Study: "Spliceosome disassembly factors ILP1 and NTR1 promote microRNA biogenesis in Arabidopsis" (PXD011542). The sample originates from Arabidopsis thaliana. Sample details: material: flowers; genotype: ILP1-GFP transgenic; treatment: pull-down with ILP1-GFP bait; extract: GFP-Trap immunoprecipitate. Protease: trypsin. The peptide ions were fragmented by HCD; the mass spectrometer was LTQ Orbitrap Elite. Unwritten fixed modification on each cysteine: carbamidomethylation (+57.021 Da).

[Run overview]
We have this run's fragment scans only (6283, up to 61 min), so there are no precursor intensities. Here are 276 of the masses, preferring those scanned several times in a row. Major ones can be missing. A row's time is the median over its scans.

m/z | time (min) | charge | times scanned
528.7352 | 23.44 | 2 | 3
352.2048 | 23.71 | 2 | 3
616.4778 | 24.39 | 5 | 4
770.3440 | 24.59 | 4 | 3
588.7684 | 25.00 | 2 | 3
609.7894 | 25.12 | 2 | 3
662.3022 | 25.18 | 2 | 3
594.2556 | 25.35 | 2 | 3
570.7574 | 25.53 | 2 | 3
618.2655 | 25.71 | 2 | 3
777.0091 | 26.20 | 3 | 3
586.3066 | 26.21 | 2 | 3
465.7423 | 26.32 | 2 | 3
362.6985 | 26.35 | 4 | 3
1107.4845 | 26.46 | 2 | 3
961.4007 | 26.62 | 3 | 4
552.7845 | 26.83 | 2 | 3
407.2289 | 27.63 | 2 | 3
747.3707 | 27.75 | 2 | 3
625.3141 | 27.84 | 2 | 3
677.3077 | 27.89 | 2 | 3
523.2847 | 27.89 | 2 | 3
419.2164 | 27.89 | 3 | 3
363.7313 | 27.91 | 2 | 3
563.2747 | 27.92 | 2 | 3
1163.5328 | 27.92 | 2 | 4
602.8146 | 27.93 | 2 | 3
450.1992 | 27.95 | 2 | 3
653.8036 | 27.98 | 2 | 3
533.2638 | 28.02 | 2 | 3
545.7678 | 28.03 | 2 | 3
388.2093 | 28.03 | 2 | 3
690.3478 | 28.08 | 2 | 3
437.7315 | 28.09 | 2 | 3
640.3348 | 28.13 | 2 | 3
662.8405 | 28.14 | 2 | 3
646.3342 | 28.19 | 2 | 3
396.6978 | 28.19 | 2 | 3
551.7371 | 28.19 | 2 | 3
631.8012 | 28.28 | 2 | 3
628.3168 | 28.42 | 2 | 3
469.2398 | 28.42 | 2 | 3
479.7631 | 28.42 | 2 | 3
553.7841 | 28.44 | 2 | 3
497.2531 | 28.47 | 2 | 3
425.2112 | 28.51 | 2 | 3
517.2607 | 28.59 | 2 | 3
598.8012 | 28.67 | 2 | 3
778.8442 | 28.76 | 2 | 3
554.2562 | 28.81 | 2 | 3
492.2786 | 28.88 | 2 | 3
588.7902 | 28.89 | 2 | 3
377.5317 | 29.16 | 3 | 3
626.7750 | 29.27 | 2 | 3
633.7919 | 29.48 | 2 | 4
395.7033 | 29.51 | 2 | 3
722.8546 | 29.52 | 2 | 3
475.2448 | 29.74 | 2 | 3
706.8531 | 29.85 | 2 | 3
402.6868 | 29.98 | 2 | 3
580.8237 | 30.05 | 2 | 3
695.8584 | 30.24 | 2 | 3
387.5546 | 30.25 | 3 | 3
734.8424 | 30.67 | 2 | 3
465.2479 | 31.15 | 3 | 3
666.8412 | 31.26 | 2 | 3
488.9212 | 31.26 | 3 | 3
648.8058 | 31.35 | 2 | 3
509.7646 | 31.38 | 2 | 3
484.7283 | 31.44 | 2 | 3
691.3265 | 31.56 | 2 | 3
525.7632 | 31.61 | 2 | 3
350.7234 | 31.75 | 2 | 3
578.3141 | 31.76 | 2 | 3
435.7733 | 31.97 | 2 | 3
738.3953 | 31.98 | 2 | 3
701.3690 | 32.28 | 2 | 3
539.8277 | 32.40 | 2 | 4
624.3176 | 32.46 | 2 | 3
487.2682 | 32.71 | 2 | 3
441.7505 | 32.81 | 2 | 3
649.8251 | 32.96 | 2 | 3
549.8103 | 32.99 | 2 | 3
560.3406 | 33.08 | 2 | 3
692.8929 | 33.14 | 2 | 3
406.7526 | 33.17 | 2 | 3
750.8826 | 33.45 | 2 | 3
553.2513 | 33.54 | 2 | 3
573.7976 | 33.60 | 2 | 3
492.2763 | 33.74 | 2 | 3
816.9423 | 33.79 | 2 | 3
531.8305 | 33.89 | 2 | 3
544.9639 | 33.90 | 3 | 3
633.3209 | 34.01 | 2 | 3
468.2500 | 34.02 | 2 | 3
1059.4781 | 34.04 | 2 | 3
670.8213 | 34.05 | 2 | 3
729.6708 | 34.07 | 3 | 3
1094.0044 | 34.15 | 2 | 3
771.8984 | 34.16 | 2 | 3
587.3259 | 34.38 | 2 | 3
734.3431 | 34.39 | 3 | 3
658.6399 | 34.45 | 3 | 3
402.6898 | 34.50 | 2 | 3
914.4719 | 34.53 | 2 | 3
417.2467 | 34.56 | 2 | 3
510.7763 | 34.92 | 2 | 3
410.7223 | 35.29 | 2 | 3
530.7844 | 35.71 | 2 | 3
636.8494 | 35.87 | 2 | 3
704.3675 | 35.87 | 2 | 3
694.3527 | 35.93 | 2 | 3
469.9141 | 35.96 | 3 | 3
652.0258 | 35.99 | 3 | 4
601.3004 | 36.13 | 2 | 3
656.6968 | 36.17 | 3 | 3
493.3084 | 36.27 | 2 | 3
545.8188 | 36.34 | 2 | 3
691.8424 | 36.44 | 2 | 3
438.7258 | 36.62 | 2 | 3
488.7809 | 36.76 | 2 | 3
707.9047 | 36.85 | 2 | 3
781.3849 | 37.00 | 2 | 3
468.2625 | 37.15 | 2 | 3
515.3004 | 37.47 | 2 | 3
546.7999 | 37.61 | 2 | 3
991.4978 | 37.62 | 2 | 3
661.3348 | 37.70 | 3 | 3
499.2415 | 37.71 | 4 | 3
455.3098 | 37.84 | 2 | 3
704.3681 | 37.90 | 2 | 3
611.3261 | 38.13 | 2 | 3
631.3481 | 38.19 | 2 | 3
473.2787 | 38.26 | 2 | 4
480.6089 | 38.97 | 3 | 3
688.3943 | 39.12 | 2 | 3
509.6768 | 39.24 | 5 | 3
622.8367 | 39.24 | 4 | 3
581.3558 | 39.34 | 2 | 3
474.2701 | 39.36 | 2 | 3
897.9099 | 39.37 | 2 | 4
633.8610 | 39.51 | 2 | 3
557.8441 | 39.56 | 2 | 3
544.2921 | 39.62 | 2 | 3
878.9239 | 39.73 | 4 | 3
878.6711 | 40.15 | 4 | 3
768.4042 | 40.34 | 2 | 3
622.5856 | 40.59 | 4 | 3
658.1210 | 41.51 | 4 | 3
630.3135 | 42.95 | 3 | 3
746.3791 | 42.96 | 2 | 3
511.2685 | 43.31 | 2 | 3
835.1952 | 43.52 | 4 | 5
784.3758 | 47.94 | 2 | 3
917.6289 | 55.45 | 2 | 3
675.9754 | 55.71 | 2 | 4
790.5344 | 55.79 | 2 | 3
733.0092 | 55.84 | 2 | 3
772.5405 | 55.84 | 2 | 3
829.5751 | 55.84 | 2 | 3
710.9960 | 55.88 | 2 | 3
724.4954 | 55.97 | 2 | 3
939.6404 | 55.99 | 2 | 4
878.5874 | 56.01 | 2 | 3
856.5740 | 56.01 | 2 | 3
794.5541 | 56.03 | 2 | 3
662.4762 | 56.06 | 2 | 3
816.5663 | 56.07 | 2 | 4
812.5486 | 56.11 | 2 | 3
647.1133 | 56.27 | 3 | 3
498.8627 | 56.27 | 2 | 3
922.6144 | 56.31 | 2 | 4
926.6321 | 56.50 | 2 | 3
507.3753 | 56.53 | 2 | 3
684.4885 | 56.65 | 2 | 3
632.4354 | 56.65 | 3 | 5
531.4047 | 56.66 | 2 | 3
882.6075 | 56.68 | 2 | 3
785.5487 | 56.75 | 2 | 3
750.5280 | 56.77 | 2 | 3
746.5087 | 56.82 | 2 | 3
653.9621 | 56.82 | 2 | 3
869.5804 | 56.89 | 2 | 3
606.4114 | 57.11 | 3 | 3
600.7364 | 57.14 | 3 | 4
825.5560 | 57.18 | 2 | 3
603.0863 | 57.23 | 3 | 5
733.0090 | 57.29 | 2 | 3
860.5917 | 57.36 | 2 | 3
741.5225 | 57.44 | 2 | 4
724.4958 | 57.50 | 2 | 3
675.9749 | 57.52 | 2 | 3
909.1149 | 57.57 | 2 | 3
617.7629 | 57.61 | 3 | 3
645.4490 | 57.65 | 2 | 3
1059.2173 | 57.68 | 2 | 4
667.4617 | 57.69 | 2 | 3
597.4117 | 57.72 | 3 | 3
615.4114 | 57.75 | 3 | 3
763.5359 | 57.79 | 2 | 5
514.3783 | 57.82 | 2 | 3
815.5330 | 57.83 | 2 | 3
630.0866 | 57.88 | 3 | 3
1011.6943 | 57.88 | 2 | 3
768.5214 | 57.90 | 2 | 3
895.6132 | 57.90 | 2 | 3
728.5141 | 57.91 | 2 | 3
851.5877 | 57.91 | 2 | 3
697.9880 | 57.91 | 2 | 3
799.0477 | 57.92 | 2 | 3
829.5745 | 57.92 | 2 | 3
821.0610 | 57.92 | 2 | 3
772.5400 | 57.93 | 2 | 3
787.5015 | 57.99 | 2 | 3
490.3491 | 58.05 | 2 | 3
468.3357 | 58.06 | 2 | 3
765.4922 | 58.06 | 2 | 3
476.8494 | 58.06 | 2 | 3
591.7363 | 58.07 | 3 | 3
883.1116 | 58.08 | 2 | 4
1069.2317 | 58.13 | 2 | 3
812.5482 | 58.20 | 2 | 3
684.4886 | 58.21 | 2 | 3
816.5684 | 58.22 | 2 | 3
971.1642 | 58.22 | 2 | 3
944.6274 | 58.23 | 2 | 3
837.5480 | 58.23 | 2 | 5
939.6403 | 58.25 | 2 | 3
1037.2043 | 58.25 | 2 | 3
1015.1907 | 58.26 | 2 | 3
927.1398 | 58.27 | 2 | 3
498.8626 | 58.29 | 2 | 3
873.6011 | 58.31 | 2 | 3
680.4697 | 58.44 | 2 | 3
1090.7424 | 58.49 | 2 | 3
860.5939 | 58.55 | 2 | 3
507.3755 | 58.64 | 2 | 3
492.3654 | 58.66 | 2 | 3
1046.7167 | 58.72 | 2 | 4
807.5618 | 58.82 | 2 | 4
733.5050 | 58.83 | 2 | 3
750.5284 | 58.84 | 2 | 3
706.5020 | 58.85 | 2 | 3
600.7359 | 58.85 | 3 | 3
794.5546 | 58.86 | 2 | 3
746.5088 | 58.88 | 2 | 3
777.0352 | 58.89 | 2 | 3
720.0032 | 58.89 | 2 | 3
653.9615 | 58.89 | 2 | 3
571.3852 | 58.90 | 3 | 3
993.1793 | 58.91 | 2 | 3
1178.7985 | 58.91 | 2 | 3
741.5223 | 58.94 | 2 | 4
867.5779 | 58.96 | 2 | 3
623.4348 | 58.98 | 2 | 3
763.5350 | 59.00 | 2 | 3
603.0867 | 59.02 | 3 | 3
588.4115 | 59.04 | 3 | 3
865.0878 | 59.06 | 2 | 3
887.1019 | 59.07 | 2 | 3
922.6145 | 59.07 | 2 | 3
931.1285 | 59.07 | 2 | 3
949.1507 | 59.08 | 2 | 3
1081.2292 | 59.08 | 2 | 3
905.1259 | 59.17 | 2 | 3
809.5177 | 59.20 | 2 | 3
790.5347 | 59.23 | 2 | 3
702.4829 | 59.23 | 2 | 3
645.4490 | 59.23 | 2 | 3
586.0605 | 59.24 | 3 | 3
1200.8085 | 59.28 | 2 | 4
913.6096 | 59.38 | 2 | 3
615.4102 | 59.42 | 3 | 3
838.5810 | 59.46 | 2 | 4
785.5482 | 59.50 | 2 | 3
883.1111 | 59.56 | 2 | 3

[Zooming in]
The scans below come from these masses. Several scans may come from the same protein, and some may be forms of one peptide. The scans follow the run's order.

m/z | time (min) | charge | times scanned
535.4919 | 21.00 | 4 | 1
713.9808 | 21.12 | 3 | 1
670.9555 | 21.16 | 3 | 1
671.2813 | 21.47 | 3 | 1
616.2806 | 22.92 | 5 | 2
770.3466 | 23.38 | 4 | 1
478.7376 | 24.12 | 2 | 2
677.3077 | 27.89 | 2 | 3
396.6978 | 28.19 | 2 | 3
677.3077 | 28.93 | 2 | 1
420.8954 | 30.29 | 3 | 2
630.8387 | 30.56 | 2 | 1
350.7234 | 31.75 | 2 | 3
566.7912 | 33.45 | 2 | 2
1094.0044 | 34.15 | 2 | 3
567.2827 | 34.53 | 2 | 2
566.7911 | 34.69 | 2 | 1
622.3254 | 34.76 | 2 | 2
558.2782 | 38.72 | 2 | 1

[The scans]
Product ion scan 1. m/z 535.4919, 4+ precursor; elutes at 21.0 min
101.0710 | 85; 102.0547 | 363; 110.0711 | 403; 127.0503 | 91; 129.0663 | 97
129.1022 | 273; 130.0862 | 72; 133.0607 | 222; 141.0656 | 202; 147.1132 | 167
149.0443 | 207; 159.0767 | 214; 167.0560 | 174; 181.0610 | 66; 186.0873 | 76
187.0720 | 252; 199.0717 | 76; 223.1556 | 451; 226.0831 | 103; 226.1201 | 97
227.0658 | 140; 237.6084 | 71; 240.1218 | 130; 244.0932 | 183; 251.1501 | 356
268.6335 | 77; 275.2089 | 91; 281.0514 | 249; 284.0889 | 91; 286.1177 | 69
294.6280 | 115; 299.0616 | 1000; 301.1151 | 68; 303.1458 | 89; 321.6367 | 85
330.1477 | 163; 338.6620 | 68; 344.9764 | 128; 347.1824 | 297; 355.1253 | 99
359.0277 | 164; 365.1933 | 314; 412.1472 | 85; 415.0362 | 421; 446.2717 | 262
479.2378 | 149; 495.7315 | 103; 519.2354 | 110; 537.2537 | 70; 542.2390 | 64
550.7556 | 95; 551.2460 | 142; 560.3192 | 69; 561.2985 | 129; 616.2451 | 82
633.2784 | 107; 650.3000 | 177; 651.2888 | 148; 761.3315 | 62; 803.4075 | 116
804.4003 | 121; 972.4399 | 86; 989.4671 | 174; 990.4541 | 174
Peak annotations: 147.1132 y1 +K, 275.2089 y2 +K, 446.2717 y4 +GN, 560.3192 y5 +N, 803.4075 y7 +NE, 989.4671 y9 +GE, 251.1501 b2 +HI, 365.1933 b3 +N, 479.2378 b4 +N, 240.1218 b4^2+, 268.6335 b5^2+ +G, 650.3000 b6 +N, 129.1022 y1-H2O, 130.0862 y1-NH3, 972.4399 y9-NH3, 550.7556 y10-NH3^2+, 347.1824 b3-H2O, 519.2354 b5-NH3, 633.2784 b6-NH3, 761.3315 b8-NH3, 223.1556 a2, 286.1177 int. NNG, 301.1151 int. DQG, 101.0710 imm Q, 102.0547 imm E, 110.0711 imm H
Proposed peptides:
  HINNGNAGEDQGENENGNKK: 99%
Protein: Endoribonuclease Dicer homolog 1 (DCL1, Q9SP32)

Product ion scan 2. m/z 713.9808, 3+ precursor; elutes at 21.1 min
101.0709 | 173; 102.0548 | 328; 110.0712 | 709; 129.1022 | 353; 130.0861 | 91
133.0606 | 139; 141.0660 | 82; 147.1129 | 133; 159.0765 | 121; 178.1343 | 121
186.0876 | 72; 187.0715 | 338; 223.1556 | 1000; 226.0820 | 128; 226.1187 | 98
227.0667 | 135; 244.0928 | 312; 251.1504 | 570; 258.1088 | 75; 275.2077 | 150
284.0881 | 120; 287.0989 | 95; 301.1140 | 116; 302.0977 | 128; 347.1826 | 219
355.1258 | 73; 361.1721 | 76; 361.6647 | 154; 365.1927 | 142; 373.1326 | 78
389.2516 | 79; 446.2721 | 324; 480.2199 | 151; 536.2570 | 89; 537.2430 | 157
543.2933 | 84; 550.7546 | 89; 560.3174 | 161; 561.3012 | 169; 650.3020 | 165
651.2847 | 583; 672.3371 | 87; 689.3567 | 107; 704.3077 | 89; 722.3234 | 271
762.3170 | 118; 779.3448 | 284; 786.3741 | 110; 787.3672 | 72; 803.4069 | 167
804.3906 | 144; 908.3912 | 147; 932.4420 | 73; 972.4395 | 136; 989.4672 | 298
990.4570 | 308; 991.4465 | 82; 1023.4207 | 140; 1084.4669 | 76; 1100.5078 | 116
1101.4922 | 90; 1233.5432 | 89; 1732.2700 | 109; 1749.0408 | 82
Relative to scan 1, the neutral mass is about 0.98 Da heavier. Shared peaks include that scan's b2, b3, y1, y2, y4, y5, y7 and y9. Moved by the same mass: that scan's b4 to 480.2199, b6 to 651.2847.
Peak annotations: 147.1129 y1 +K, 275.2077 y2 +K, 389.2516 y3 +N, 446.2721 y4 +G, 560.3174 y5 +N, 689.3567 y6 +E, 803.4069 y7 +N, 932.4420 y8 +E, 989.4672 y9 +G, 251.1504 b2 +HI, 365.1927 b3 +N, 480.2199 b4 +N[+0.9840], 537.2430 b5 +G, 651.2847 b6 +N, 722.3234 b7 +A, 361.6647 b7^2+, 779.3448 b8 +G, 908.3912 b9 +E, 1023.4207 b10 +D, 129.1022 y1-H2O, 130.0861 y1-NH3, 543.2933 y5-NH3, 672.3371 y6-NH3, 786.3741 y7-NH3, 972.4395 y9-NH3, 1100.5078 y10-NH3, 550.7546 y10-NH3^2+, 347.1826 b3-H2O, 704.3077 b7-H2O, 762.3170 b8-NH3, 223.1556 a2, 159.0765 int. GE-CO, 186.0876 int. NA, 187.0715 int. GE, 244.0928 int. DQ, 258.1088 int. AGE, 284.0881 int. GED-H2O, 287.0989 int. NN[+0.9840]G, 301.1140 int. DQG, 302.0977 int. GED, 355.1258 int. EDQ-H2O, 373.1326 int. EDQ, 101.0709 imm Q, 102.0548 imm E, 110.0712 imm H
Proposed peptides:
  HINN[+0.9840]GNAGEDQGENENGNKK: 90%
Protein: Endoribonuclease Dicer homolog 1 (DCL1, Q9SP32)

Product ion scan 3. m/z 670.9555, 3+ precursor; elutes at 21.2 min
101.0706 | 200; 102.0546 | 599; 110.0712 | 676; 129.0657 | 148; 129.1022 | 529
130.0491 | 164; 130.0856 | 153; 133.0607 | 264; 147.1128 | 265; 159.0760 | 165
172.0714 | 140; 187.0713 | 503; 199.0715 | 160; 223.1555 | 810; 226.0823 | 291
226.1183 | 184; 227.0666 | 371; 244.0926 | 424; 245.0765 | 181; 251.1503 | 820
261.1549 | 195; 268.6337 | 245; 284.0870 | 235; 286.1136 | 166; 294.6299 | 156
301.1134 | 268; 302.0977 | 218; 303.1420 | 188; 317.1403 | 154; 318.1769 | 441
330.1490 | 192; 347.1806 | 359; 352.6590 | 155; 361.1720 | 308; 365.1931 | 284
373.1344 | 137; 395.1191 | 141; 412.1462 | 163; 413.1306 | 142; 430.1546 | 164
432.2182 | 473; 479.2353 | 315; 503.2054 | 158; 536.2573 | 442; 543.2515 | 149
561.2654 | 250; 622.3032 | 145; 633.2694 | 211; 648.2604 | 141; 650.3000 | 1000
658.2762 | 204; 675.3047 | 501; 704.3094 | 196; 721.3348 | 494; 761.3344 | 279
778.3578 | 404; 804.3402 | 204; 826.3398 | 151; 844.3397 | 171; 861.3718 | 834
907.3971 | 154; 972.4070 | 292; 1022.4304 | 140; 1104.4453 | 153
Compared with scan 1, the neutral mass is about 128.09 Da lighter. Shared peaks include scan 1's b2, b3, b4, b5^2+, b6 and y1. Moved by the same mass: that scan's y4 to 318.1769 (y3 here), y5 to 432.2182 (y4 here), y7 to 675.3047 (y6 here), y9 to 861.3718 (y8 here).
Peak annotations: 147.1128 y1 +K, 261.1549 y2 +N, 318.1769 y3 +G, 432.2182 y4 +N, 561.2654 y5 +E, 675.3047 y6 +N, 804.3402 y7 +E, 861.3718 y8 +G, 1104.4453 y10 +DQ, 251.1503 b2 +HI, 365.1931 b3 +N, 479.2353 b4 +N, 536.2573 b5 +G, 268.6337 b5^2+, 650.3000 b6 +N, 721.3348 b7 +A, 361.1720 b7^2+, 778.3578 b8 +G, 907.3971 b9 +E, 1022.4304 b10 +D, 129.1022 y1-H2O, 130.0856 y1-NH3, 543.2515 y5-H2O, 658.2762 y6-NH3, 844.3397 y8-NH3, 972.4070 y9-NH3, 347.1806 b3-H2O, 633.2694 b6-NH3, 317.1403 b6-NH3^2+, 704.3094 b7-NH3, 352.6590 b7-NH3^2+, 761.3344 b8-NH3, 503.2054 b10-NH3^2+, 223.1555 a2, 622.3032 a6, 129.0657 int. AG, 159.0760 int. GE-CO, 172.0714 int. NG, 187.0713 int. GE, 227.0666 int. ED-H2O, 244.0926 int. DQ, 245.0765 int. ED, 284.0870 int. GED-H2O, 286.1136 int. NNG, 301.1134 int. DQG, 302.0977 int. GED, 373.1344 int. EDQ, 430.1546 int. GEDQ, 101.0706 imm Q, 102.0546 imm E, 110.0712 imm H
Proposed peptides:
  HINNGNAGEDQGENENGNK: 99%
Protein: Endoribonuclease Dicer homolog 1 (DCL1, Q9SP32)

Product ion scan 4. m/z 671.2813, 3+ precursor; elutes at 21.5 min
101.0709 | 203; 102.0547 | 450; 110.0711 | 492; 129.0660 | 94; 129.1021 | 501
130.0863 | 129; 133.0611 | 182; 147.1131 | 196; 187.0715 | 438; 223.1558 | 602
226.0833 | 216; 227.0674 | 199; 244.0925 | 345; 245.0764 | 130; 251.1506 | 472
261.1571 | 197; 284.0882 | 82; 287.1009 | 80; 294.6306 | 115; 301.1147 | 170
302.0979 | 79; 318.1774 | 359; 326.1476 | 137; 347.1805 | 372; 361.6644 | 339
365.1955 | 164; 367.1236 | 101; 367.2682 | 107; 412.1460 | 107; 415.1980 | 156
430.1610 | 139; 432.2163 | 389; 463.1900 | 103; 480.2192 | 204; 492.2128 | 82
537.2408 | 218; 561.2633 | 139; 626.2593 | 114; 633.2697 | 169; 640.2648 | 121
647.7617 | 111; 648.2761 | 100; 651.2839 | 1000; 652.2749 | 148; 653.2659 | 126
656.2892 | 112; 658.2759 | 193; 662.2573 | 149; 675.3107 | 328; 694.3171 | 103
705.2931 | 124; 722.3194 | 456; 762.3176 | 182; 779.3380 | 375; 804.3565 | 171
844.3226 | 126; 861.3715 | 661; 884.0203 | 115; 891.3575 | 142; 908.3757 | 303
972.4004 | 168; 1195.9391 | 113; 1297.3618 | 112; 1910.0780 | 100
Relative to scan 3, this peptide measures about 0.98 Da heavier. The peaks in common include that scan's y1, y2, y3, y4, y5, y6, y7 and y8. Shifted by that mass, divided by the ion's charge: that scan's b4 to 480.2192, b5 to 537.2408, b6 to 651.2839, b7 to 722.3194, b7^2+ to 361.6644.
Peak annotations: 147.1131 y1 +K, 261.1571 y2 +N, 318.1774 y3 +G, 432.2163 y4 +N, 561.2633 y5 +E, 675.3107 y6 +N, 804.3565 y7 +E, 861.3715 y8 +G, 251.1506 b2 +HI, 365.1955 b3 +N, 480.2192 b4 +N[+0.9840], 537.2408 b5 +G, 651.2839 b6 +N, 326.1476 b6^2+, 722.3194 b7 +A, 361.6644 b7^2+, 779.3380 b8 +G, 908.3757 b9 +E, 129.1021 y1-H2O, 130.0863 y1-NH3, 415.1980 y4-NH3, 658.2759 y6-NH3, 972.4004 y9-NH3, 347.1805 b3-H2O, 463.1900 b4-NH3, 633.2697 b6-H2O, 705.2931 b7-NH3, 762.3176 b8-NH3, 891.3575 b9-NH3, 223.1558 a2, 129.0660 int. AG, 187.0715 int. GE, 227.0674 int. ED-H2O, 244.0925 int. DQ, 245.0764 int. ED, 284.0882 int. GED-H2O, 287.1009 int. NN[+0.9840]G, 301.1147 int. DQG, 302.0979 int. GED, 101.0709 imm Q, 102.0547 imm E, 110.0711 imm H
Proposed peptides:
  HINN[+0.9840]GNAGEDQGENENGNK: 98%
Protein: Endoribonuclease Dicer homolog 1 (DCL1, Q9SP32)

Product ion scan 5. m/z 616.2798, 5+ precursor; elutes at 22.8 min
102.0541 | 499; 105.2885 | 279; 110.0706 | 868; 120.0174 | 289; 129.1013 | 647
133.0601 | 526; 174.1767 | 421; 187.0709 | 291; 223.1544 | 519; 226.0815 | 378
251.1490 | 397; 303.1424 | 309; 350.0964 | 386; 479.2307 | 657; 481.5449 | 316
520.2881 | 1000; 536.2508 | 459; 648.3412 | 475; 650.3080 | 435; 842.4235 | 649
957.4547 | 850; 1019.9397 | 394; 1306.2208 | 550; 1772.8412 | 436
Against scan 1, this peptide measures about 938.42 Da heavier. Recurring here: scan 1's b2, b4 and b6.
Peak annotations: 520.2881 y4, 648.3412 y5 +Q, 842.4235 y7 +GH, 957.4547 y8 +N[+0.9840], 251.1490 b2 +HI, 479.2307 b4 +NN, 536.2508 b5 +G, 650.3080 b6 +N, 223.1544 a2, 187.0709 int. GE, 102.0541 imm E, 110.0706 imm H
Proposed peptides:
  HINNGNAGEDQGENENGNKKN[+0.9840]GHQPFTR: 85%
Protein: Endoribonuclease Dicer homolog 1 (DCL1, Q9SP32)

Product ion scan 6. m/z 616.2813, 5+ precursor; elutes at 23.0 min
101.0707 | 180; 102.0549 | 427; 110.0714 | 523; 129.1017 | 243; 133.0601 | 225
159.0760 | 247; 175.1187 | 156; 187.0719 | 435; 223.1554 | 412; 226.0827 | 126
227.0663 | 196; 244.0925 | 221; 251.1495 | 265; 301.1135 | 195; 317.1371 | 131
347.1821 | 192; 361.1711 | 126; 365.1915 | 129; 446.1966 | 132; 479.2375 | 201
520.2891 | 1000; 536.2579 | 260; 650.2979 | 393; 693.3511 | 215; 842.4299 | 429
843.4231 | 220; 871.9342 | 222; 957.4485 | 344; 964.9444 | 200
The same precursor as scan 5 and at about the same time. Shared peaks include that scan's b2, b4, b5, b6, y4, y7 and y8.
Peak annotations: 175.1187 y1 +R, 520.2891 y4 +PFT, 842.4299 y7 +GHQ, 957.4485 y8 +N[+0.9840], 251.1495 b2 +HI, 365.1915 b3 +N, 479.2375 b4 +N, 536.2579 b5 +G, 650.2979 b6 +N, 361.1711 b7^2+ +A, 347.1821 b3-H2O, 317.1371 b6-NH3^2+, 223.1554 a2, 159.0760 int. GE-CO, 187.0719 int. GE, 244.0925 int. DQ, 301.1135 int. DQG, 101.0707 imm Q, 102.0549 imm E, 110.0714 imm H
Proposed peptides:
  HINNGNAGEDQGENENGNKKN[+0.9840]GHQPFTR: 80%
Protein: Endoribonuclease Dicer homolog 1 (DCL1, Q9SP32), if the peptide is right

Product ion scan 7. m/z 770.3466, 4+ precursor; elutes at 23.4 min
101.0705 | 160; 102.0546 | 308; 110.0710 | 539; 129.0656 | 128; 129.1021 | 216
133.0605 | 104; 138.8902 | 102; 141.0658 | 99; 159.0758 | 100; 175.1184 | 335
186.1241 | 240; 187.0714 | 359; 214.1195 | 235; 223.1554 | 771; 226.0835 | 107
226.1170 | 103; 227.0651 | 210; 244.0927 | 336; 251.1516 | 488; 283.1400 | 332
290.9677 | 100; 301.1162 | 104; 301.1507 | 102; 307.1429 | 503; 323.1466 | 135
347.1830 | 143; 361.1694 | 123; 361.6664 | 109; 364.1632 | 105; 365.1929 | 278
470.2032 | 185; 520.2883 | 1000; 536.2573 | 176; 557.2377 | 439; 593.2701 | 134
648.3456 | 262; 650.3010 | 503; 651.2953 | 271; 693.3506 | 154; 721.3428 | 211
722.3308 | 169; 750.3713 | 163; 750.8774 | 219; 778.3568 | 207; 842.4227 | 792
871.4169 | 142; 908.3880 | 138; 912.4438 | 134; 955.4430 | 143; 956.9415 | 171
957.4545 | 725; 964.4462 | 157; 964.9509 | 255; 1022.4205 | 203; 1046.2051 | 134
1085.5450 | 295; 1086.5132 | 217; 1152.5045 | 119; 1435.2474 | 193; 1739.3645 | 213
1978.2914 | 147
Peak annotations: 175.1184 y1 +R, 520.2883 y4 +PFT, 648.3456 y5 +Q, 842.4227 y7 +GH, 957.4545 y8 +N[+0.9840], 1085.5450 y9 +K, 871.4169 y15^2+, 964.4462 y17^2+ +GE, 251.1516 b2 +HI, 365.1929 b3 +N, 536.2573 b5 +NG, 650.3010 b6 +N, 721.3428 b7 +A, 361.1694 b7^2+, 778.3568 b8 +G, 1022.4205 b10 +ED, 955.4430 y17-H2O^2+, 347.1830 b3-H2O, 223.1554 a2, 129.0656 int. AG, 159.0758 int. GE-CO, 187.0714 int. GE, 226.1170 int. QP, 244.0927 int. DQ, 301.1162 int. DQG, 301.1507 int. KN[+0.9840]G, 323.1466 int. GHQ, 101.0705 imm Q, 102.0546 imm E, 110.0710 imm H, 964.9509 y17^2+ 13C
Proposed peptides:
  HINNGNAGEDQGENENGNKKN[+0.9840]GHQPFTR selected as M+1: 90%
Protein: Endoribonuclease Dicer homolog 1 (DCL1, Q9SP32)

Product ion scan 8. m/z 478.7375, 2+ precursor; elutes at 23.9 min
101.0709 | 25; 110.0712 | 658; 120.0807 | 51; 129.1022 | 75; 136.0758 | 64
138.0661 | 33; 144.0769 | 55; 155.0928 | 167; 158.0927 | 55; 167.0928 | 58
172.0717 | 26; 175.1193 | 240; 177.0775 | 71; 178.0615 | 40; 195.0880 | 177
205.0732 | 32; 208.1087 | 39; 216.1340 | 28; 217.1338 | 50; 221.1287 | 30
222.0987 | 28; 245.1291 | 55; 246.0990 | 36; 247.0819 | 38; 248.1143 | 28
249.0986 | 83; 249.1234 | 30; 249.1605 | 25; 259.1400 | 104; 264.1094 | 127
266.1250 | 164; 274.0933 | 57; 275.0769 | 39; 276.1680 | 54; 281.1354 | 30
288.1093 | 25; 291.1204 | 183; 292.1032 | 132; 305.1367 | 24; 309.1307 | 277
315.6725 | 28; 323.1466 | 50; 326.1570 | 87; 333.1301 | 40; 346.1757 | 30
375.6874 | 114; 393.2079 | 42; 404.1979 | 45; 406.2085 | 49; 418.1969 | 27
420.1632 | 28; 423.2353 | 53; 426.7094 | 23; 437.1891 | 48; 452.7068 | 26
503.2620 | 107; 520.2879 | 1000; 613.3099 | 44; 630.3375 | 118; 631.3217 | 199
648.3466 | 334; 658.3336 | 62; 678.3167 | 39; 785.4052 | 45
Peak annotations: 175.1193 y1 +R, 276.1680 y2 +T, 423.2353 y3 +F, 520.2879 y4 +P, 648.3466 y5 +Q, 785.4052 y6 +H, 393.2079 y6^2+, 172.0717 b2 +NG, 309.1307 b3 +H, 437.1891 b4 +Q, 158.0927 y1-NH3, 259.1400 y2-NH3, 406.2085 y3-NH3, 503.2620 y4-NH3, 630.3375 y5-H2O, 631.3217 y5-NH3, 315.6725 y5-H2O^2+, 291.1204 b3-H2O, 292.1032 b3-NH3, 420.1632 b4-NH3, 144.0769 a2, 281.1354 a3, 167.0928 int. GH-CO, 195.0880 int. GH, 217.1338 int. PF-CO, 221.1287 int. FT-CO, 245.1291 int. PF, 249.1234 int. FT, 266.1250 int. HQ, 323.1466 int. GHQ, 346.1757 int. PFT, 101.0709 imm Q, 110.0712 imm H, 120.0807 imm F
Proposed peptides:
  NGHQPFTR: 99%
Protein: Endoribonuclease Dicer homolog 1 (DCL1, Q9SP32)

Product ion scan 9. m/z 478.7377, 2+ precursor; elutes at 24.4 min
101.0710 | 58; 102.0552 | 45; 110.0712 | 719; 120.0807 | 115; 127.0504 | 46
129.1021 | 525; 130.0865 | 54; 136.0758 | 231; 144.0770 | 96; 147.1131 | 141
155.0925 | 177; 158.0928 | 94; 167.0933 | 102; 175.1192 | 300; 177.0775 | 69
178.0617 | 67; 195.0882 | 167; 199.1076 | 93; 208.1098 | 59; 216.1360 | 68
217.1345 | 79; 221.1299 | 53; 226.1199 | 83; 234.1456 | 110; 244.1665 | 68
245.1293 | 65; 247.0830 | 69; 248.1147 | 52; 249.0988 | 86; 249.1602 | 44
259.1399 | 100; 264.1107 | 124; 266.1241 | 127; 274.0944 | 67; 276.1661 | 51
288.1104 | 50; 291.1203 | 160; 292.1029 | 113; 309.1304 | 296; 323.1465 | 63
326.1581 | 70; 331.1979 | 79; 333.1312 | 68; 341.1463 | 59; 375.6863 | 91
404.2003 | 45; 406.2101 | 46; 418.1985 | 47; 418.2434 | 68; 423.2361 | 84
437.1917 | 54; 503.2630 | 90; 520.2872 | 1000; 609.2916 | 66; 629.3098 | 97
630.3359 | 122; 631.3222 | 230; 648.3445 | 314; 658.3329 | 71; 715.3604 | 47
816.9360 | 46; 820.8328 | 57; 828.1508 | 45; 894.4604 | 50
The same precursor as scan 8. The peaks in common include scan 8's b3, b4, y1, y2, y3, y4 and y5.
Peak annotations: 175.1192 y1 +R, 276.1661 y2 +T, 423.2361 y3 +F, 520.2872 y4 +P, 648.3445 y5 +Q, 309.1304 b3 +NGH, 437.1917 b4 +Q, 158.0928 y1-NH3, 259.1399 y2-NH3, 406.2101 y3-NH3, 503.2630 y4-NH3, 630.3359 y5-H2O, 631.3222 y5-NH3, 291.1203 b3-H2O, 292.1029 b3-NH3, 144.0770 a2, 167.0933 int. GH-CO, 195.0882 int. GH, 217.1345 int. PF-CO, 226.1199 int. QP, 245.1293 int. PF, 266.1241 int. HQ, 323.1465 int. GHQ, 101.0710 imm Q, 110.0712 imm H, 120.0807 imm F
Proposed peptides:
  NGHQPFTR: 99%
Protein: Endoribonuclease Dicer homolog 1 (DCL1, Q9SP32)

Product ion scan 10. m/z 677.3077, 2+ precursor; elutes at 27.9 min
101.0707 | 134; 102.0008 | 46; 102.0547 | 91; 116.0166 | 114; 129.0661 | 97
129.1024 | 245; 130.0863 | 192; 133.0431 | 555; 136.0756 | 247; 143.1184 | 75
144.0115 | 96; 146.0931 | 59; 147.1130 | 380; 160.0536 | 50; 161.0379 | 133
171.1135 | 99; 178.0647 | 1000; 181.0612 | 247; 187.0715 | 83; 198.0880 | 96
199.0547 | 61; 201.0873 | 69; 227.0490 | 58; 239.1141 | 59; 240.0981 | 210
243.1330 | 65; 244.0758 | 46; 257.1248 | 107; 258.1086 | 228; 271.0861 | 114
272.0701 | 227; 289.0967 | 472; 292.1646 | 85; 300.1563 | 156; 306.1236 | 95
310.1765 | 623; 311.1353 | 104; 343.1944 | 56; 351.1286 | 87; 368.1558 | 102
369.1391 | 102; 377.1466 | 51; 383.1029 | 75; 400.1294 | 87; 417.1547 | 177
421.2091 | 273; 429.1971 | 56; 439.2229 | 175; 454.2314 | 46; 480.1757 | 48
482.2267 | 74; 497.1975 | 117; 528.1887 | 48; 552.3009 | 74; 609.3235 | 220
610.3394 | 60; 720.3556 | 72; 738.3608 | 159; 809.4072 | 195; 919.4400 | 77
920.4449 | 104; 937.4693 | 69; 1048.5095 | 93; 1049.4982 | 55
Peak annotations: 147.1130 y1 +K, 310.1765 y2 +Y, 439.2229 y3 +E, 552.3009 y4 +L, 609.3235 y5 +G, 738.3608 y6 +E, 809.4072 y7 +A, 937.4693 y8 +Q, 289.0967 b2 +CQ, 417.1547 b3 +Q, 129.1024 y1-H2O, 130.0863 y1-NH3, 292.1646 y2-H2O, 421.2091 y3-H2O, 720.3556 y6-H2O, 919.4400 y8-H2O, 920.4449 y8-NH3, 1048.5095 y9-NH3, 271.0861 b2-H2O, 272.0701 b2-NH3, 400.1294 b3-NH3, 528.1887 b4-NH3, 133.0431 a1, 143.1184 int. GL-CO, 171.1135 int. GL, 187.0715 int. EG, 201.0873 int. AE, 240.0981 int. AEG-H2O, 243.1330 int. LE, 257.1248 int. QQ, 258.1086 int. AEG, 300.1563 int. EGL, 429.1971 int. EGLE, 101.0707 imm Q, 102.0547 imm E, 136.0756 imm Y
Proposed peptides:
  CQQQAEGLEYK: 99%
Protein: Endoribonuclease Dicer homolog 1 (DCL1, Q9SP32)

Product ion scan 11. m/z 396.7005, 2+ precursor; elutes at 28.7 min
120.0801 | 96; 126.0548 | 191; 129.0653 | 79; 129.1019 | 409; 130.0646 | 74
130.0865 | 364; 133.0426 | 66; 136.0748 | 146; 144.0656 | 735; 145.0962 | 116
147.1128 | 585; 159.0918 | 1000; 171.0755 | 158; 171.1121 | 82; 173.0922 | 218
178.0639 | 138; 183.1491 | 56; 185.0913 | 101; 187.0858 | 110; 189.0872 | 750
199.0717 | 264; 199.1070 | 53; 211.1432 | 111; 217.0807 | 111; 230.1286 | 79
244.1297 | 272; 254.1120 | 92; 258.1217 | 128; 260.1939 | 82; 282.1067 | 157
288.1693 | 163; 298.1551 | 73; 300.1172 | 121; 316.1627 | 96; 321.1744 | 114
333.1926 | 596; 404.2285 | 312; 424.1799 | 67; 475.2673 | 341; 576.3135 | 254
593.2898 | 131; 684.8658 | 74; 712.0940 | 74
Peak annotations: 147.1128 y1 +K, 333.1926 y2 +W, 404.2285 y3 +A, 475.2673 y4 +A, 576.3135 y5 +T, 217.0807 b2 +DT, 129.1019 y1-H2O, 130.0865 y1-NH3, 316.1627 y2-NH3, 199.0717 b2-H2O, 300.1172 b3-H2O, 189.0872 a2, 145.0962 int. TA-CO, 173.0922 int. TA, 230.1286 int. AW-CO, 244.1297 int. TAA, 258.1217 int. AW, 159.0918 imm W
Proposed peptides:
  DTTAAWK: 85%
Protein: Endoribonuclease Dicer homolog 1 (DCL1, Q9SP32)

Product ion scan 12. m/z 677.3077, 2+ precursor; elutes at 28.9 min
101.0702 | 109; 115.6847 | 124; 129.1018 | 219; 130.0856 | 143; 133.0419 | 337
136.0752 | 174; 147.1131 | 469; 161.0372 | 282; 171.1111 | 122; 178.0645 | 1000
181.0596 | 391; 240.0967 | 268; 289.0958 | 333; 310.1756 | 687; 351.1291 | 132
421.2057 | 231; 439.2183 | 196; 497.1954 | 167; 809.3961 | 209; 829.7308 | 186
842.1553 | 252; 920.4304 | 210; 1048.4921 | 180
The same precursor as scan 10. The peaks in common include that scan's b2, y1, y2, y3 and y7.
Peak annotations: 147.1131 y1 +K, 310.1756 y2 +Y, 439.2183 y3 +E, 809.3961 y7, 289.0958 b2 +CQ, 129.1018 y1-H2O, 130.0856 y1-NH3, 421.2057 y3-H2O, 920.4304 y8-NH3, 1048.4921 y9-NH3, 133.0419 a1, 171.1111 int. GL, 101.0702 imm Q, 136.0752 imm Y
Proposed peptides:
  CQQQAEGLEYK: 99%
Protein: Endoribonuclease Dicer homolog 1 (DCL1, Q9SP32)

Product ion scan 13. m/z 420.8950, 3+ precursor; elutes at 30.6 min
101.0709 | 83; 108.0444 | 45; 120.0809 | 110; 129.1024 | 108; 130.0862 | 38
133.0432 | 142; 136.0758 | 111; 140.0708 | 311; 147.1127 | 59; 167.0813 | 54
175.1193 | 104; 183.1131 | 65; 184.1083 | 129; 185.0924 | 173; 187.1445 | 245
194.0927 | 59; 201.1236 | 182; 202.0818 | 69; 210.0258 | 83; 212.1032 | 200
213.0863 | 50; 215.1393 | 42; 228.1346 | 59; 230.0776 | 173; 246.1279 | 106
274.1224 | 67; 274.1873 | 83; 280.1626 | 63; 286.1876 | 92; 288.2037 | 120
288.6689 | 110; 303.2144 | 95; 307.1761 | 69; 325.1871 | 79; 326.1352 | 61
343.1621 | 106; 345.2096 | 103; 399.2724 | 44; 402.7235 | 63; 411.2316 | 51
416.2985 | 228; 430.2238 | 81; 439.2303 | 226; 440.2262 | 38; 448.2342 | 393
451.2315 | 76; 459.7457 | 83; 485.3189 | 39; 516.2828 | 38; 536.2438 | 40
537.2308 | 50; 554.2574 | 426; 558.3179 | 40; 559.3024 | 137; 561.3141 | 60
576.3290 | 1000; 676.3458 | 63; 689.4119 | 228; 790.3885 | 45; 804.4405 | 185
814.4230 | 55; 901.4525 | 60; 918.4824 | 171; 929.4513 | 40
Peak annotations: 147.1127 y1 +K, 303.2144 y2 +R, 416.2985 y3 +L, 576.3290 y4 +C, 288.6689 y4^2+, 689.4119 y5 +I, 345.2096 y5^2+, 804.4405 y6 +D, 402.7235 y6^2+, 918.4824 y7 +N, 459.7457 y7^2+, 516.2828 y8^2+ +L, 129.1024 y1-H2O, 130.0862 y1-NH3, 286.1876 y2-NH3, 399.2724 y3-NH3, 558.3179 y4-H2O, 559.3024 y4-NH3, 901.4525 y7-NH3, 451.2315 y7-NH3^2+, 212.1032 b2-H2O, 213.0863 b2-NH3, 325.1871 b3-H2O, 439.2303 b4-H2O, 554.2574 b5-H2O, 101.0709 a1, 187.1445 int. TL-CO, 202.0818 int. ND-CO, 215.1393 int. TL, 228.1346 int. LN, 230.0776 int. ND, 246.1279 int. IC-CO, 274.1224 int. IC, 343.1621 int. LND, 430.2238 int. CLR, 133.0432 imm C(cam)
Proposed peptides:
  QTLNDICLRK: 99%
Protein: Endoribonuclease Dicer homolog 1 (DCL1, Q9SP32)

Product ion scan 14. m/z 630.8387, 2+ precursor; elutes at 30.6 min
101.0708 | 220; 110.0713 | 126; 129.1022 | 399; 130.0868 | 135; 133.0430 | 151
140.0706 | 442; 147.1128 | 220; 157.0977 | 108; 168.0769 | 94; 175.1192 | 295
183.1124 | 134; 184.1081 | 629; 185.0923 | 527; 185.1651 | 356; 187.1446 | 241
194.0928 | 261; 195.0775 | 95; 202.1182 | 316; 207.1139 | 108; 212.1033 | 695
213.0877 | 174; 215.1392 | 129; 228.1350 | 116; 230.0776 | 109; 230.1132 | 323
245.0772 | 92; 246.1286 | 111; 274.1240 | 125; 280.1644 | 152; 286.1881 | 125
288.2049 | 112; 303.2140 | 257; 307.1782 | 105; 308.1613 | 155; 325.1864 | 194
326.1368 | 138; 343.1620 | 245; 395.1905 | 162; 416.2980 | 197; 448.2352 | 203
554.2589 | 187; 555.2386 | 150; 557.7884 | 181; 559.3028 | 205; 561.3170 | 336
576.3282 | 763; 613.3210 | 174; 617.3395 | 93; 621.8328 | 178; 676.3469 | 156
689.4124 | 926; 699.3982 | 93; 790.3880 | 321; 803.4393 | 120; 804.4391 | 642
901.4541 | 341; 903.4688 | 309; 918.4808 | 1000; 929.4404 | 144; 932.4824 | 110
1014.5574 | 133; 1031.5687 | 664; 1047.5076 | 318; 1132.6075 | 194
Same neutral mass as scan 13, at another charge and at about the same time. Shared peaks include that scan's y1, y2, y3, y4, y5, y6 and y7.
Peak annotations: 147.1128 y1 +K, 303.2140 y2 +R, 416.2980 y3 +L, 576.3282 y4 +C, 689.4124 y5 +I, 804.4391 y6 +D, 918.4808 y7 +N, 1031.5687 y8 +L, 1132.6075 y9 +T, 230.1132 b2 +QT, 557.7884 b9^2+, 129.1022 y1-H2O, 130.0868 y1-NH3, 286.1881 y2-NH3, 559.3028 y4-NH3, 901.4541 y7-NH3, 212.1033 b2-H2O, 213.0877 b2-NH3, 325.1864 b3-H2O, 554.2589 b5-H2O, 555.2386 b5-NH3, 101.0708 a1, 202.1182 a2, 621.8328 p-H2O^2+, 187.1446 int. TL-CO, 215.1392 int. TL, 228.1350 int. LN, 230.0776 int. ND, 246.1286 int. IC-CO, 274.1240 int. IC, 343.1620 int. LND, 133.0430 imm C(cam)
Proposed peptides:
  QTLNDICLRK: 99%
Protein: Endoribonuclease Dicer homolog 1 (DCL1, Q9SP32)

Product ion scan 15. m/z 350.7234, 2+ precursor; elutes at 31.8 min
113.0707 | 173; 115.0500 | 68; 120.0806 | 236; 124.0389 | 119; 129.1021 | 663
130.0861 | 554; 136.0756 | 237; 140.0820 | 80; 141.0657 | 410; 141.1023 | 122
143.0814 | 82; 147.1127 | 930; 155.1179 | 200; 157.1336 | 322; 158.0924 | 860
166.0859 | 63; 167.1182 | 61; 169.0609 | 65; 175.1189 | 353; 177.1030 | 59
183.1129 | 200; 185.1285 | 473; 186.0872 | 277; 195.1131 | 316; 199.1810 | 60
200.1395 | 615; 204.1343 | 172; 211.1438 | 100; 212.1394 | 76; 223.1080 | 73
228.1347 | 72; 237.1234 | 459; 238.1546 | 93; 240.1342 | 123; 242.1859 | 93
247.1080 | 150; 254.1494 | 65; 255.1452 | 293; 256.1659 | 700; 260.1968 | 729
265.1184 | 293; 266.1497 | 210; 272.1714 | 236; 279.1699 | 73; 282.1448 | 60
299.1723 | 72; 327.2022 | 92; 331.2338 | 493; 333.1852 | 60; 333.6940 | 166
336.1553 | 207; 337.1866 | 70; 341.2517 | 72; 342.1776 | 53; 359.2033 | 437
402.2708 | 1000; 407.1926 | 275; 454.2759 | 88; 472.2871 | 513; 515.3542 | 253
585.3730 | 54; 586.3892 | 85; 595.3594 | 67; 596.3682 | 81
Peak annotations: 147.1127 y1 +K, 260.1968 y2 +L, 331.2338 y3 +A, 402.2708 y4 +A, 515.3542 y5 +L, 586.3892 y6 +A, 186.0872 b2 +NA, 299.1723 b3 +L, 129.1021 y1-H2O, 130.0861 y1-NH3, 242.1859 y2-H2O, 169.0609 b2-NH3, 282.1448 b3-NH3, 158.0924 a2, 256.1659 int. ALA, 327.2022 int. ALAA
Proposed peptides:
  NALAALK: 90%
Protein: Endoribonuclease Dicer homolog 1 (DCL1, Q9SP32) (or a close relative)

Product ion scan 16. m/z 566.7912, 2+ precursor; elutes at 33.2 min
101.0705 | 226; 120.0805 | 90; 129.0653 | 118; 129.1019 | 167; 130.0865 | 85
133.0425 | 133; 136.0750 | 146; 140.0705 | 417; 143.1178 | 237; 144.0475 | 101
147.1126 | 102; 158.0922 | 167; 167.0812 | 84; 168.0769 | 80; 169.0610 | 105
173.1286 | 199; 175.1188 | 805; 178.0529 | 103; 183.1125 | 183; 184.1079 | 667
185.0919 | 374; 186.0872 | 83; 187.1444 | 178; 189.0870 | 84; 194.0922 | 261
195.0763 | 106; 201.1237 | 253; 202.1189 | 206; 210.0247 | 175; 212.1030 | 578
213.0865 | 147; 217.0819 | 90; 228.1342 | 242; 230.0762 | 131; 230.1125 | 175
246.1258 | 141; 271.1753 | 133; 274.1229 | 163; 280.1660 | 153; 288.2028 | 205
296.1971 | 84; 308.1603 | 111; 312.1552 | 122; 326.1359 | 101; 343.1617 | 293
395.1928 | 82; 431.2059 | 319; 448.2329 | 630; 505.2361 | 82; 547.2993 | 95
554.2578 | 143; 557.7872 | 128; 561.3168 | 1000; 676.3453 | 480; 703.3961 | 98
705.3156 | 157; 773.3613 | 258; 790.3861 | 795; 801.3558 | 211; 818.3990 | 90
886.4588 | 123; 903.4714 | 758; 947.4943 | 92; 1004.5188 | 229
Relative to scan 14, this peptide measures about 128.10 Da lighter. Shared peaks include scan 14's b2. Shifted by that mass: scan 14's y2 to 175.1188 (y1 here), y3 to 288.2028 (y2 here), y4 to 448.2329 (y3 here), y5 to 561.3168 (y4 here), y6 to 676.3453 (y5 here).
Peak annotations: 175.1188 y1 +R, 288.2028 y2 +L, 448.2329 y3 +C, 561.3168 y4 +I, 676.3453 y5 +D, 790.3861 y6 +N, 903.4714 y7 +L, 1004.5188 y8 +T, 230.1125 b2 +QT, 158.0922 y1-NH3, 271.1753 y2-NH3, 431.2059 y3-NH3, 773.3613 y6-NH3, 212.1030 b2-H2O, 213.0865 b2-NH3, 554.2578 b5-H2O, 101.0705 a1, 202.1189 a2, 557.7872 p-H2O^2+, 228.1342 int. LN, 230.0762 int. ND, 246.1258 int. IC-CO, 274.1229 int. IC, 343.1617 int. LND, 133.0425 imm C(cam)
Proposed peptides:
  QTLNDICLR: 99%
Protein: Endoribonuclease Dicer homolog 1 (DCL1, Q9SP32)

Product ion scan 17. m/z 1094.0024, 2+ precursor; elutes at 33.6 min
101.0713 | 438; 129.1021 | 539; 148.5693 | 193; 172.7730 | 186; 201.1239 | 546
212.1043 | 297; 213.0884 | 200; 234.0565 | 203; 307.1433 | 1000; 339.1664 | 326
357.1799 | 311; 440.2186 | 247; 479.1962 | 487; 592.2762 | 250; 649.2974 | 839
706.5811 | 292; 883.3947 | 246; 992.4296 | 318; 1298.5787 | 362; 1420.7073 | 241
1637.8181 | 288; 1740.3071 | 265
Peak annotations: 307.1433 y2 +CK, 479.1962 y4 +GD, 592.2762 y5 +L, 649.2974 y6 +G, 883.3947 y8 +SF, 1298.5787 y12, 357.1799 b3 +EVQ, 129.1021 y1-H2O, 339.1664 b3-H2O, 440.2186 b4-H2O, 201.1239 a2, 101.0713 imm Q
Proposed peptides:
  EVQTESSKPGFNSFGLGDCK: 90%
Protein: Endoribonuclease Dicer homolog 1 (DCL1, Q9SP32)

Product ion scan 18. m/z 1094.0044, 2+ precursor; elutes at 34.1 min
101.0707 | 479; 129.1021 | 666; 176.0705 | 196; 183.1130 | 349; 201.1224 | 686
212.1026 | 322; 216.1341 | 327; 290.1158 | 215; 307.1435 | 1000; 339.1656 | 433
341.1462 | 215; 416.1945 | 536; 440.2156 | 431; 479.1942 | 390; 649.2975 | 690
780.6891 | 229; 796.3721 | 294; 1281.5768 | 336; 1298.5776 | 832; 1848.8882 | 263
The same precursor as scan 17. Recurring here: that scan's y2, y4, y6 and y12.
Peak annotations: 307.1435 y2 +CK, 479.1942 y4 +GD, 649.2975 y6 +GL, 796.3721 y7 +F, 1298.5776 y12, 129.1021 y1-H2O, 290.1158 y2-NH3, 1281.5768 y12-NH3, 339.1656 b3-H2O, 440.2156 b4-H2O, 201.1224 a2, 216.1341 int. SK, 416.1945 int. PGFN, 101.0707 imm Q
Proposed peptides:
  EVQTESSKPGFNSFGLGDCK: 90%
Protein: Endoribonuclease Dicer homolog 1 (DCL1, Q9SP32)

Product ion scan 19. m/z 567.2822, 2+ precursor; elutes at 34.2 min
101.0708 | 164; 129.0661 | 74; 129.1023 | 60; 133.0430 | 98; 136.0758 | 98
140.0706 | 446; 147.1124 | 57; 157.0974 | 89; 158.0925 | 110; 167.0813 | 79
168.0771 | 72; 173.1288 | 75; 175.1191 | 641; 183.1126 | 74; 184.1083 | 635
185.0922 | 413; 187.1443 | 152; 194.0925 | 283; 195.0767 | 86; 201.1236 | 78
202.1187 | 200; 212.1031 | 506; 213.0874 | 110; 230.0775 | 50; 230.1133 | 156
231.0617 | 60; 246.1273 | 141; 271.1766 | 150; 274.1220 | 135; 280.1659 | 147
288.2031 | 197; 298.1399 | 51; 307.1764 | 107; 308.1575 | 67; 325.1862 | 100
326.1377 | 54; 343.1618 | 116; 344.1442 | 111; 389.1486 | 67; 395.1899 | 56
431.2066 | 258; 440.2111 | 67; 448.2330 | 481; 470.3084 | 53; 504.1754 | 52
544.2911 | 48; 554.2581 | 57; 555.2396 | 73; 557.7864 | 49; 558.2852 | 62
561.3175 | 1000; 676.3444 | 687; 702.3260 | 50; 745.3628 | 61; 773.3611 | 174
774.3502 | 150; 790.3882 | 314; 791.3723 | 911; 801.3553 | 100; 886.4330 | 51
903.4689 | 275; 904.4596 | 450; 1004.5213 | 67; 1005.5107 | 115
Compared with scan 16, the neutral mass is about 0.98 Da heavier. Shared peaks include that scan's b2, y1, y2, y3, y4 and y5. Moved by the same mass: scan 16's y6 to 791.3723, y7 to 904.4596, y8 to 1005.5107.
Peak annotations: 175.1191 y1 +R, 288.2031 y2 +L, 448.2330 y3 +C, 561.3175 y4 +I, 676.3444 y5 +D, 791.3723 y6 +N[+0.9840], 904.4596 y7 +L, 1005.5107 y8 +T, 230.1133 b2 +QT, 158.0925 y1-NH3, 271.1766 y2-NH3, 431.2066 y3-NH3, 544.2911 y4-NH3, 773.3611 y6-H2O, 774.3502 y6-NH3, 212.1031 b2-H2O, 213.0874 b2-NH3, 325.1862 b3-H2O, 440.2111 b4-H2O, 555.2396 b5-H2O, 101.0708 a1, 202.1187 a2, 558.2852 p-H2O^2+, 231.0617 int. N[+0.9840]D, 246.1273 int. IC-CO, 274.1220 int. IC, 344.1442 int. LN[+0.9840]D, 389.1486 int. DIC, 504.1754 int. N[+0.9840]DIC, 133.0430 imm C(cam)
Proposed peptides:
  QTLN[+0.9840]DICLR: 95%
Protein: Endoribonuclease Dicer homolog 1 (DCL1, Q9SP32)

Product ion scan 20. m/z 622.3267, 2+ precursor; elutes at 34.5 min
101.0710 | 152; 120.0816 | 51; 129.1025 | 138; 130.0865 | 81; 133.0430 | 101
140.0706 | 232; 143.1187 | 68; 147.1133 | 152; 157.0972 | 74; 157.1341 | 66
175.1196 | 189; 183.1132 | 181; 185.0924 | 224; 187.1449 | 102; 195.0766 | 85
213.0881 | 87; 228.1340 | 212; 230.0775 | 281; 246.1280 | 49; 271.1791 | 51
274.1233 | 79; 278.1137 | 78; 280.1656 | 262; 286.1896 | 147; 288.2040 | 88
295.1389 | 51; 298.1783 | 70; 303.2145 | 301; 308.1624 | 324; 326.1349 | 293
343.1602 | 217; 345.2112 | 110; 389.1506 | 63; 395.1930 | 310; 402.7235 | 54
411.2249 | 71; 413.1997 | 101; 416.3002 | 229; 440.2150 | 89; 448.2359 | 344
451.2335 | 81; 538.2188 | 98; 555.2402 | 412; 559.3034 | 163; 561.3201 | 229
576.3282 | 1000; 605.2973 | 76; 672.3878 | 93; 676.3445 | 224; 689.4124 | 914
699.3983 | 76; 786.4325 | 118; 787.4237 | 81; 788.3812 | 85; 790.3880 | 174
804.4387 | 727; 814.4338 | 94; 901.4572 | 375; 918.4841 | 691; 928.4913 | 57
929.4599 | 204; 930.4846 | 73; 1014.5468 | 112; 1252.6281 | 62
Compared with scan 14, this peptide measures about 17.02 Da lighter. The peaks in common include that scan's y1, y2, y3, y4, y5, y6 and y7. Moved by the same mass: that scan's b2 to 213.0881.
Peak annotations: 147.1133 y1 +K, 303.2145 y2 +R, 416.3002 y3 +L, 576.3282 y4 +C, 689.4124 y5 +I, 345.2112 y5^2+, 804.4387 y6 +D, 402.7235 y6^2+, 918.4841 y7 +N, 213.0881 b2 +[-17.0265]-QT, 440.2150 b4 +LN, 555.2402 b5 +D, 129.1025 y1-H2O, 130.0865 y1-NH3, 286.1896 y2-NH3, 559.3034 y4-NH3, 672.3878 y5-NH3, 786.4325 y6-H2O, 787.4237 y6-NH3, 901.4572 y7-NH3, 451.2335 y7-NH3^2+, 1014.5468 y8-NH3, 195.0766 b2-H2O, 308.1624 b3-H2O, 538.2188 b5-NH3, 185.0924 a2, 298.1783 a3, 228.1340 int. LN, 230.0775 int. ND, 246.1280 int. IC-CO, 274.1233 int. IC, 343.1602 int. LND, 389.1506 int. DIC, 101.0710 imm Q, 133.0430 imm C(cam)
Proposed peptides:
  [-17.0265]-QTLNDICLRK: 99%
Protein: Endoribonuclease Dicer homolog 1 (DCL1, Q9SP32)

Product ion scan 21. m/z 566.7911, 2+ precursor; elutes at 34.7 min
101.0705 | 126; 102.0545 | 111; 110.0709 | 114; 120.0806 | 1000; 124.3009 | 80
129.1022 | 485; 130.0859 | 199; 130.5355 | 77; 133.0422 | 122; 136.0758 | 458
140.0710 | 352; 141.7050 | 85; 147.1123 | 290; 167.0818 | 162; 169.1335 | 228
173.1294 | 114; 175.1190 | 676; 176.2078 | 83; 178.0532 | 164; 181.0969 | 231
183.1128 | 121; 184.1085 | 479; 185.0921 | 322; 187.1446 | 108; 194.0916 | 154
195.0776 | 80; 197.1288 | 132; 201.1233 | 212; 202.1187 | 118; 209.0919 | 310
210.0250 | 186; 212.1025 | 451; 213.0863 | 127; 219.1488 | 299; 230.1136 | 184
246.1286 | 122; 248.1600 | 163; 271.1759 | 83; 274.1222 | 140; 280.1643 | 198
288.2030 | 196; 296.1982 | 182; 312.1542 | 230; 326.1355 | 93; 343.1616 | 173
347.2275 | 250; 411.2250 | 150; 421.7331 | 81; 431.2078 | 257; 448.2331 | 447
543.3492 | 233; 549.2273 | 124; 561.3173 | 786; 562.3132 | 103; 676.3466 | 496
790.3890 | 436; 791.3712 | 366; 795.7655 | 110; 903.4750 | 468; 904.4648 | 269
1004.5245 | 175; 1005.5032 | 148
Same precursor as scan 16, but 2 min later. The peaks in common include that scan's y1, y2, y3, y4, y5, y6, y7 and y8.
Peak annotations: 175.1190 y1 +R, 288.2030 y2 +L, 448.2331 y3 +C, 561.3173 y4 +I, 676.3466 y5 +D, 790.3890 y6 +N, 903.4750 y7 +L, 1004.5245 y8 +T, 230.1136 b2 +QT, 271.1759 y2-NH3, 431.2078 y3-NH3, 212.1025 b2-H2O, 213.0863 b2-NH3, 101.0705 a1, 202.1187 a2, 343.1616 int. LND, 133.0422 imm C(cam)
Proposed peptides:
  QTLNDICLR: 99%
Protein: Endoribonuclease Dicer homolog 1 (DCL1, Q9SP32)

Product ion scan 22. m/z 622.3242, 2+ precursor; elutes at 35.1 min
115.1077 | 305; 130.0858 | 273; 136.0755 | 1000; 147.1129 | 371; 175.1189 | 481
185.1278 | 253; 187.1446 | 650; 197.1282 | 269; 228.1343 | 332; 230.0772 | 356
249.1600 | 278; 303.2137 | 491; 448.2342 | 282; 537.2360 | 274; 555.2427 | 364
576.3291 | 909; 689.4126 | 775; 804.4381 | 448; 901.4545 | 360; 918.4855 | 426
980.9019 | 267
Same precursor as scan 20. Recurring here: that scan's b5, y1, y2, y4, y5, y6 and y7.
Peak annotations: 147.1129 y1 +K, 303.2137 y2 +R, 576.3291 y4 +CL, 689.4126 y5 +I, 804.4381 y6 +D, 918.4855 y7 +N, 555.2427 b5, 130.0858 y1-NH3, 901.4545 y7-NH3, 537.2360 b5-H2O, 228.1343 int. LN, 230.0772 int. ND
Proposed peptides:
  [-17.0265]-QTLNDICLRK: 99%
Protein: Endoribonuclease Dicer homolog 1 (DCL1, Q9SP32)

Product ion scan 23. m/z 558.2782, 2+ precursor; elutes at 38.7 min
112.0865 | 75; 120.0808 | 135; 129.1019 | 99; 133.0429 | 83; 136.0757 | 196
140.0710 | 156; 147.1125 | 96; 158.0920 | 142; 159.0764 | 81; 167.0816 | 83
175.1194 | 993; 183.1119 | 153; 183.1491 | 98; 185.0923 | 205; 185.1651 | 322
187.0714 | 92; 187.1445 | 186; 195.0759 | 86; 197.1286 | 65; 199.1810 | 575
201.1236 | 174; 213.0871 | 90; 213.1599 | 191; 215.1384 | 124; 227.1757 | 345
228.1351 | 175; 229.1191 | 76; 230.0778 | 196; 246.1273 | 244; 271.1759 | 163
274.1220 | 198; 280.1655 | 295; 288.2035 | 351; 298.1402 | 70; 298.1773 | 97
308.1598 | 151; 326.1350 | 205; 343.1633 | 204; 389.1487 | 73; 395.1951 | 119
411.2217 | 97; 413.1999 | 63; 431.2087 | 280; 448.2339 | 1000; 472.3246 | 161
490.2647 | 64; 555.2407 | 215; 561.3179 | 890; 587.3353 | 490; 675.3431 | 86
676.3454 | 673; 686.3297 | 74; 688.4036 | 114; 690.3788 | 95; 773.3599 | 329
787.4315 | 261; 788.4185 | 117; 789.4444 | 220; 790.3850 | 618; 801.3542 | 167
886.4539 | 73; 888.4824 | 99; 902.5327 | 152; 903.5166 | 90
Compared with scan 21, this peptide measures about 17.03 Da lighter. The peaks in common include that scan's y1, y2, y3, y4, y5 and y6. Shifted by that mass: that scan's b2 to 213.0871.
Peak annotations: 175.1194 y1 +R, 288.2035 y2 +L, 448.2339 y3 +C, 561.3179 y4 +I, 676.3454 y5 +D, 790.3850 y6 +N, 213.0871 b2 +[-17.0265]-QT, 555.2407 b5 +LND, 158.0920 y1-NH3, 271.1759 y2-NH3, 431.2087 y3-NH3, 773.3599 y6-NH3, 886.4539 y7-NH3, 195.0759 b2-H2O, 308.1598 b3-H2O, 185.0923 a2, 298.1773 a3, 187.1445 int. TL-CO, 197.1286 int. TL-H2O, 201.1236 int. DI-CO, 215.1384 int. TL, 228.1351 int. LN, 229.1191 int. DI, 230.0778 int. ND, 246.1273 int. IC-CO, 274.1220 int. IC, 343.1633 int. LND, 389.1487 int. DIC, 112.0865 imm R-NH3, 133.0429 imm C(cam)
Proposed peptides:
  [-17.0265]-QTLNDICLR: 99%
Protein: Endoribonuclease Dicer homolog 1 (DCL1, Q9SP32)

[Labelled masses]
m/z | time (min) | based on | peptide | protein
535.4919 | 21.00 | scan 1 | HINNGNAGEDQGENENGNKK | DCL1
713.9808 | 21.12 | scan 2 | HINN[+0.9840]GNAGEDQGENENGNKK | DCL1
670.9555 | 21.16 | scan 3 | HINNGNAGEDQGENENGNK | DCL1
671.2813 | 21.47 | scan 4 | HINN[+0.9840]GNAGEDQGENENGNK | DCL1
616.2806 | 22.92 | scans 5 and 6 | HINNGNAGEDQGENENGNKKN[+0.9840]GHQPFTR | DCL1
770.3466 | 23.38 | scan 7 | HINNGNAGEDQGENENGNKKN[+0.9840]GHQPFTR selected as M+1 | DCL1
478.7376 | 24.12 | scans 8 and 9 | NGHQPFTR | DCL1
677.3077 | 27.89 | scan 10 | CQQQAEGLEYK | DCL1
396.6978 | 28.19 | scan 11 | DTTAAWK | DCL1
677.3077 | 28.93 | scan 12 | CQQQAEGLEYK | DCL1
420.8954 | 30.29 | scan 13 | QTLNDICLRK | DCL1
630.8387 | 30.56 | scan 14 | QTLNDICLRK | DCL1
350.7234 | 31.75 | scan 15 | NALAALK | DCL1 (or a close relative)
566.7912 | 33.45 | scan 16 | QTLNDICLR | DCL1
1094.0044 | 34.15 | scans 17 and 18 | EVQTESSKPGFNSFGLGDCK | DCL1
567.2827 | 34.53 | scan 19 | QTLN[+0.9840]DICLR | DCL1
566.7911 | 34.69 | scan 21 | QTLNDICLR | DCL1
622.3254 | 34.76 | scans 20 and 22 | [-17.0265]-QTLNDICLRK | DCL1
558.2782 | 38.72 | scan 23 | [-17.0265]-QTLNDICLR | DCL1

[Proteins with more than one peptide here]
- Scans 1, 2, 3, 4, 5, 7, 8, 9, 10, 11, 12, 13, 14, 15, 16, 17, 18, 19, 20, 21, 22 and 23: 10 peptides of Endoribonuclease Dicer homolog 1 (DCL1, Q9SP32). These scans cover residues 1667-1686, 1709-1715, 1742-1752, 1789-1795 and 1806-1843 of its 1909 residues. 1 of the peptides could also come from a close relative. Scan 6 may belong here too.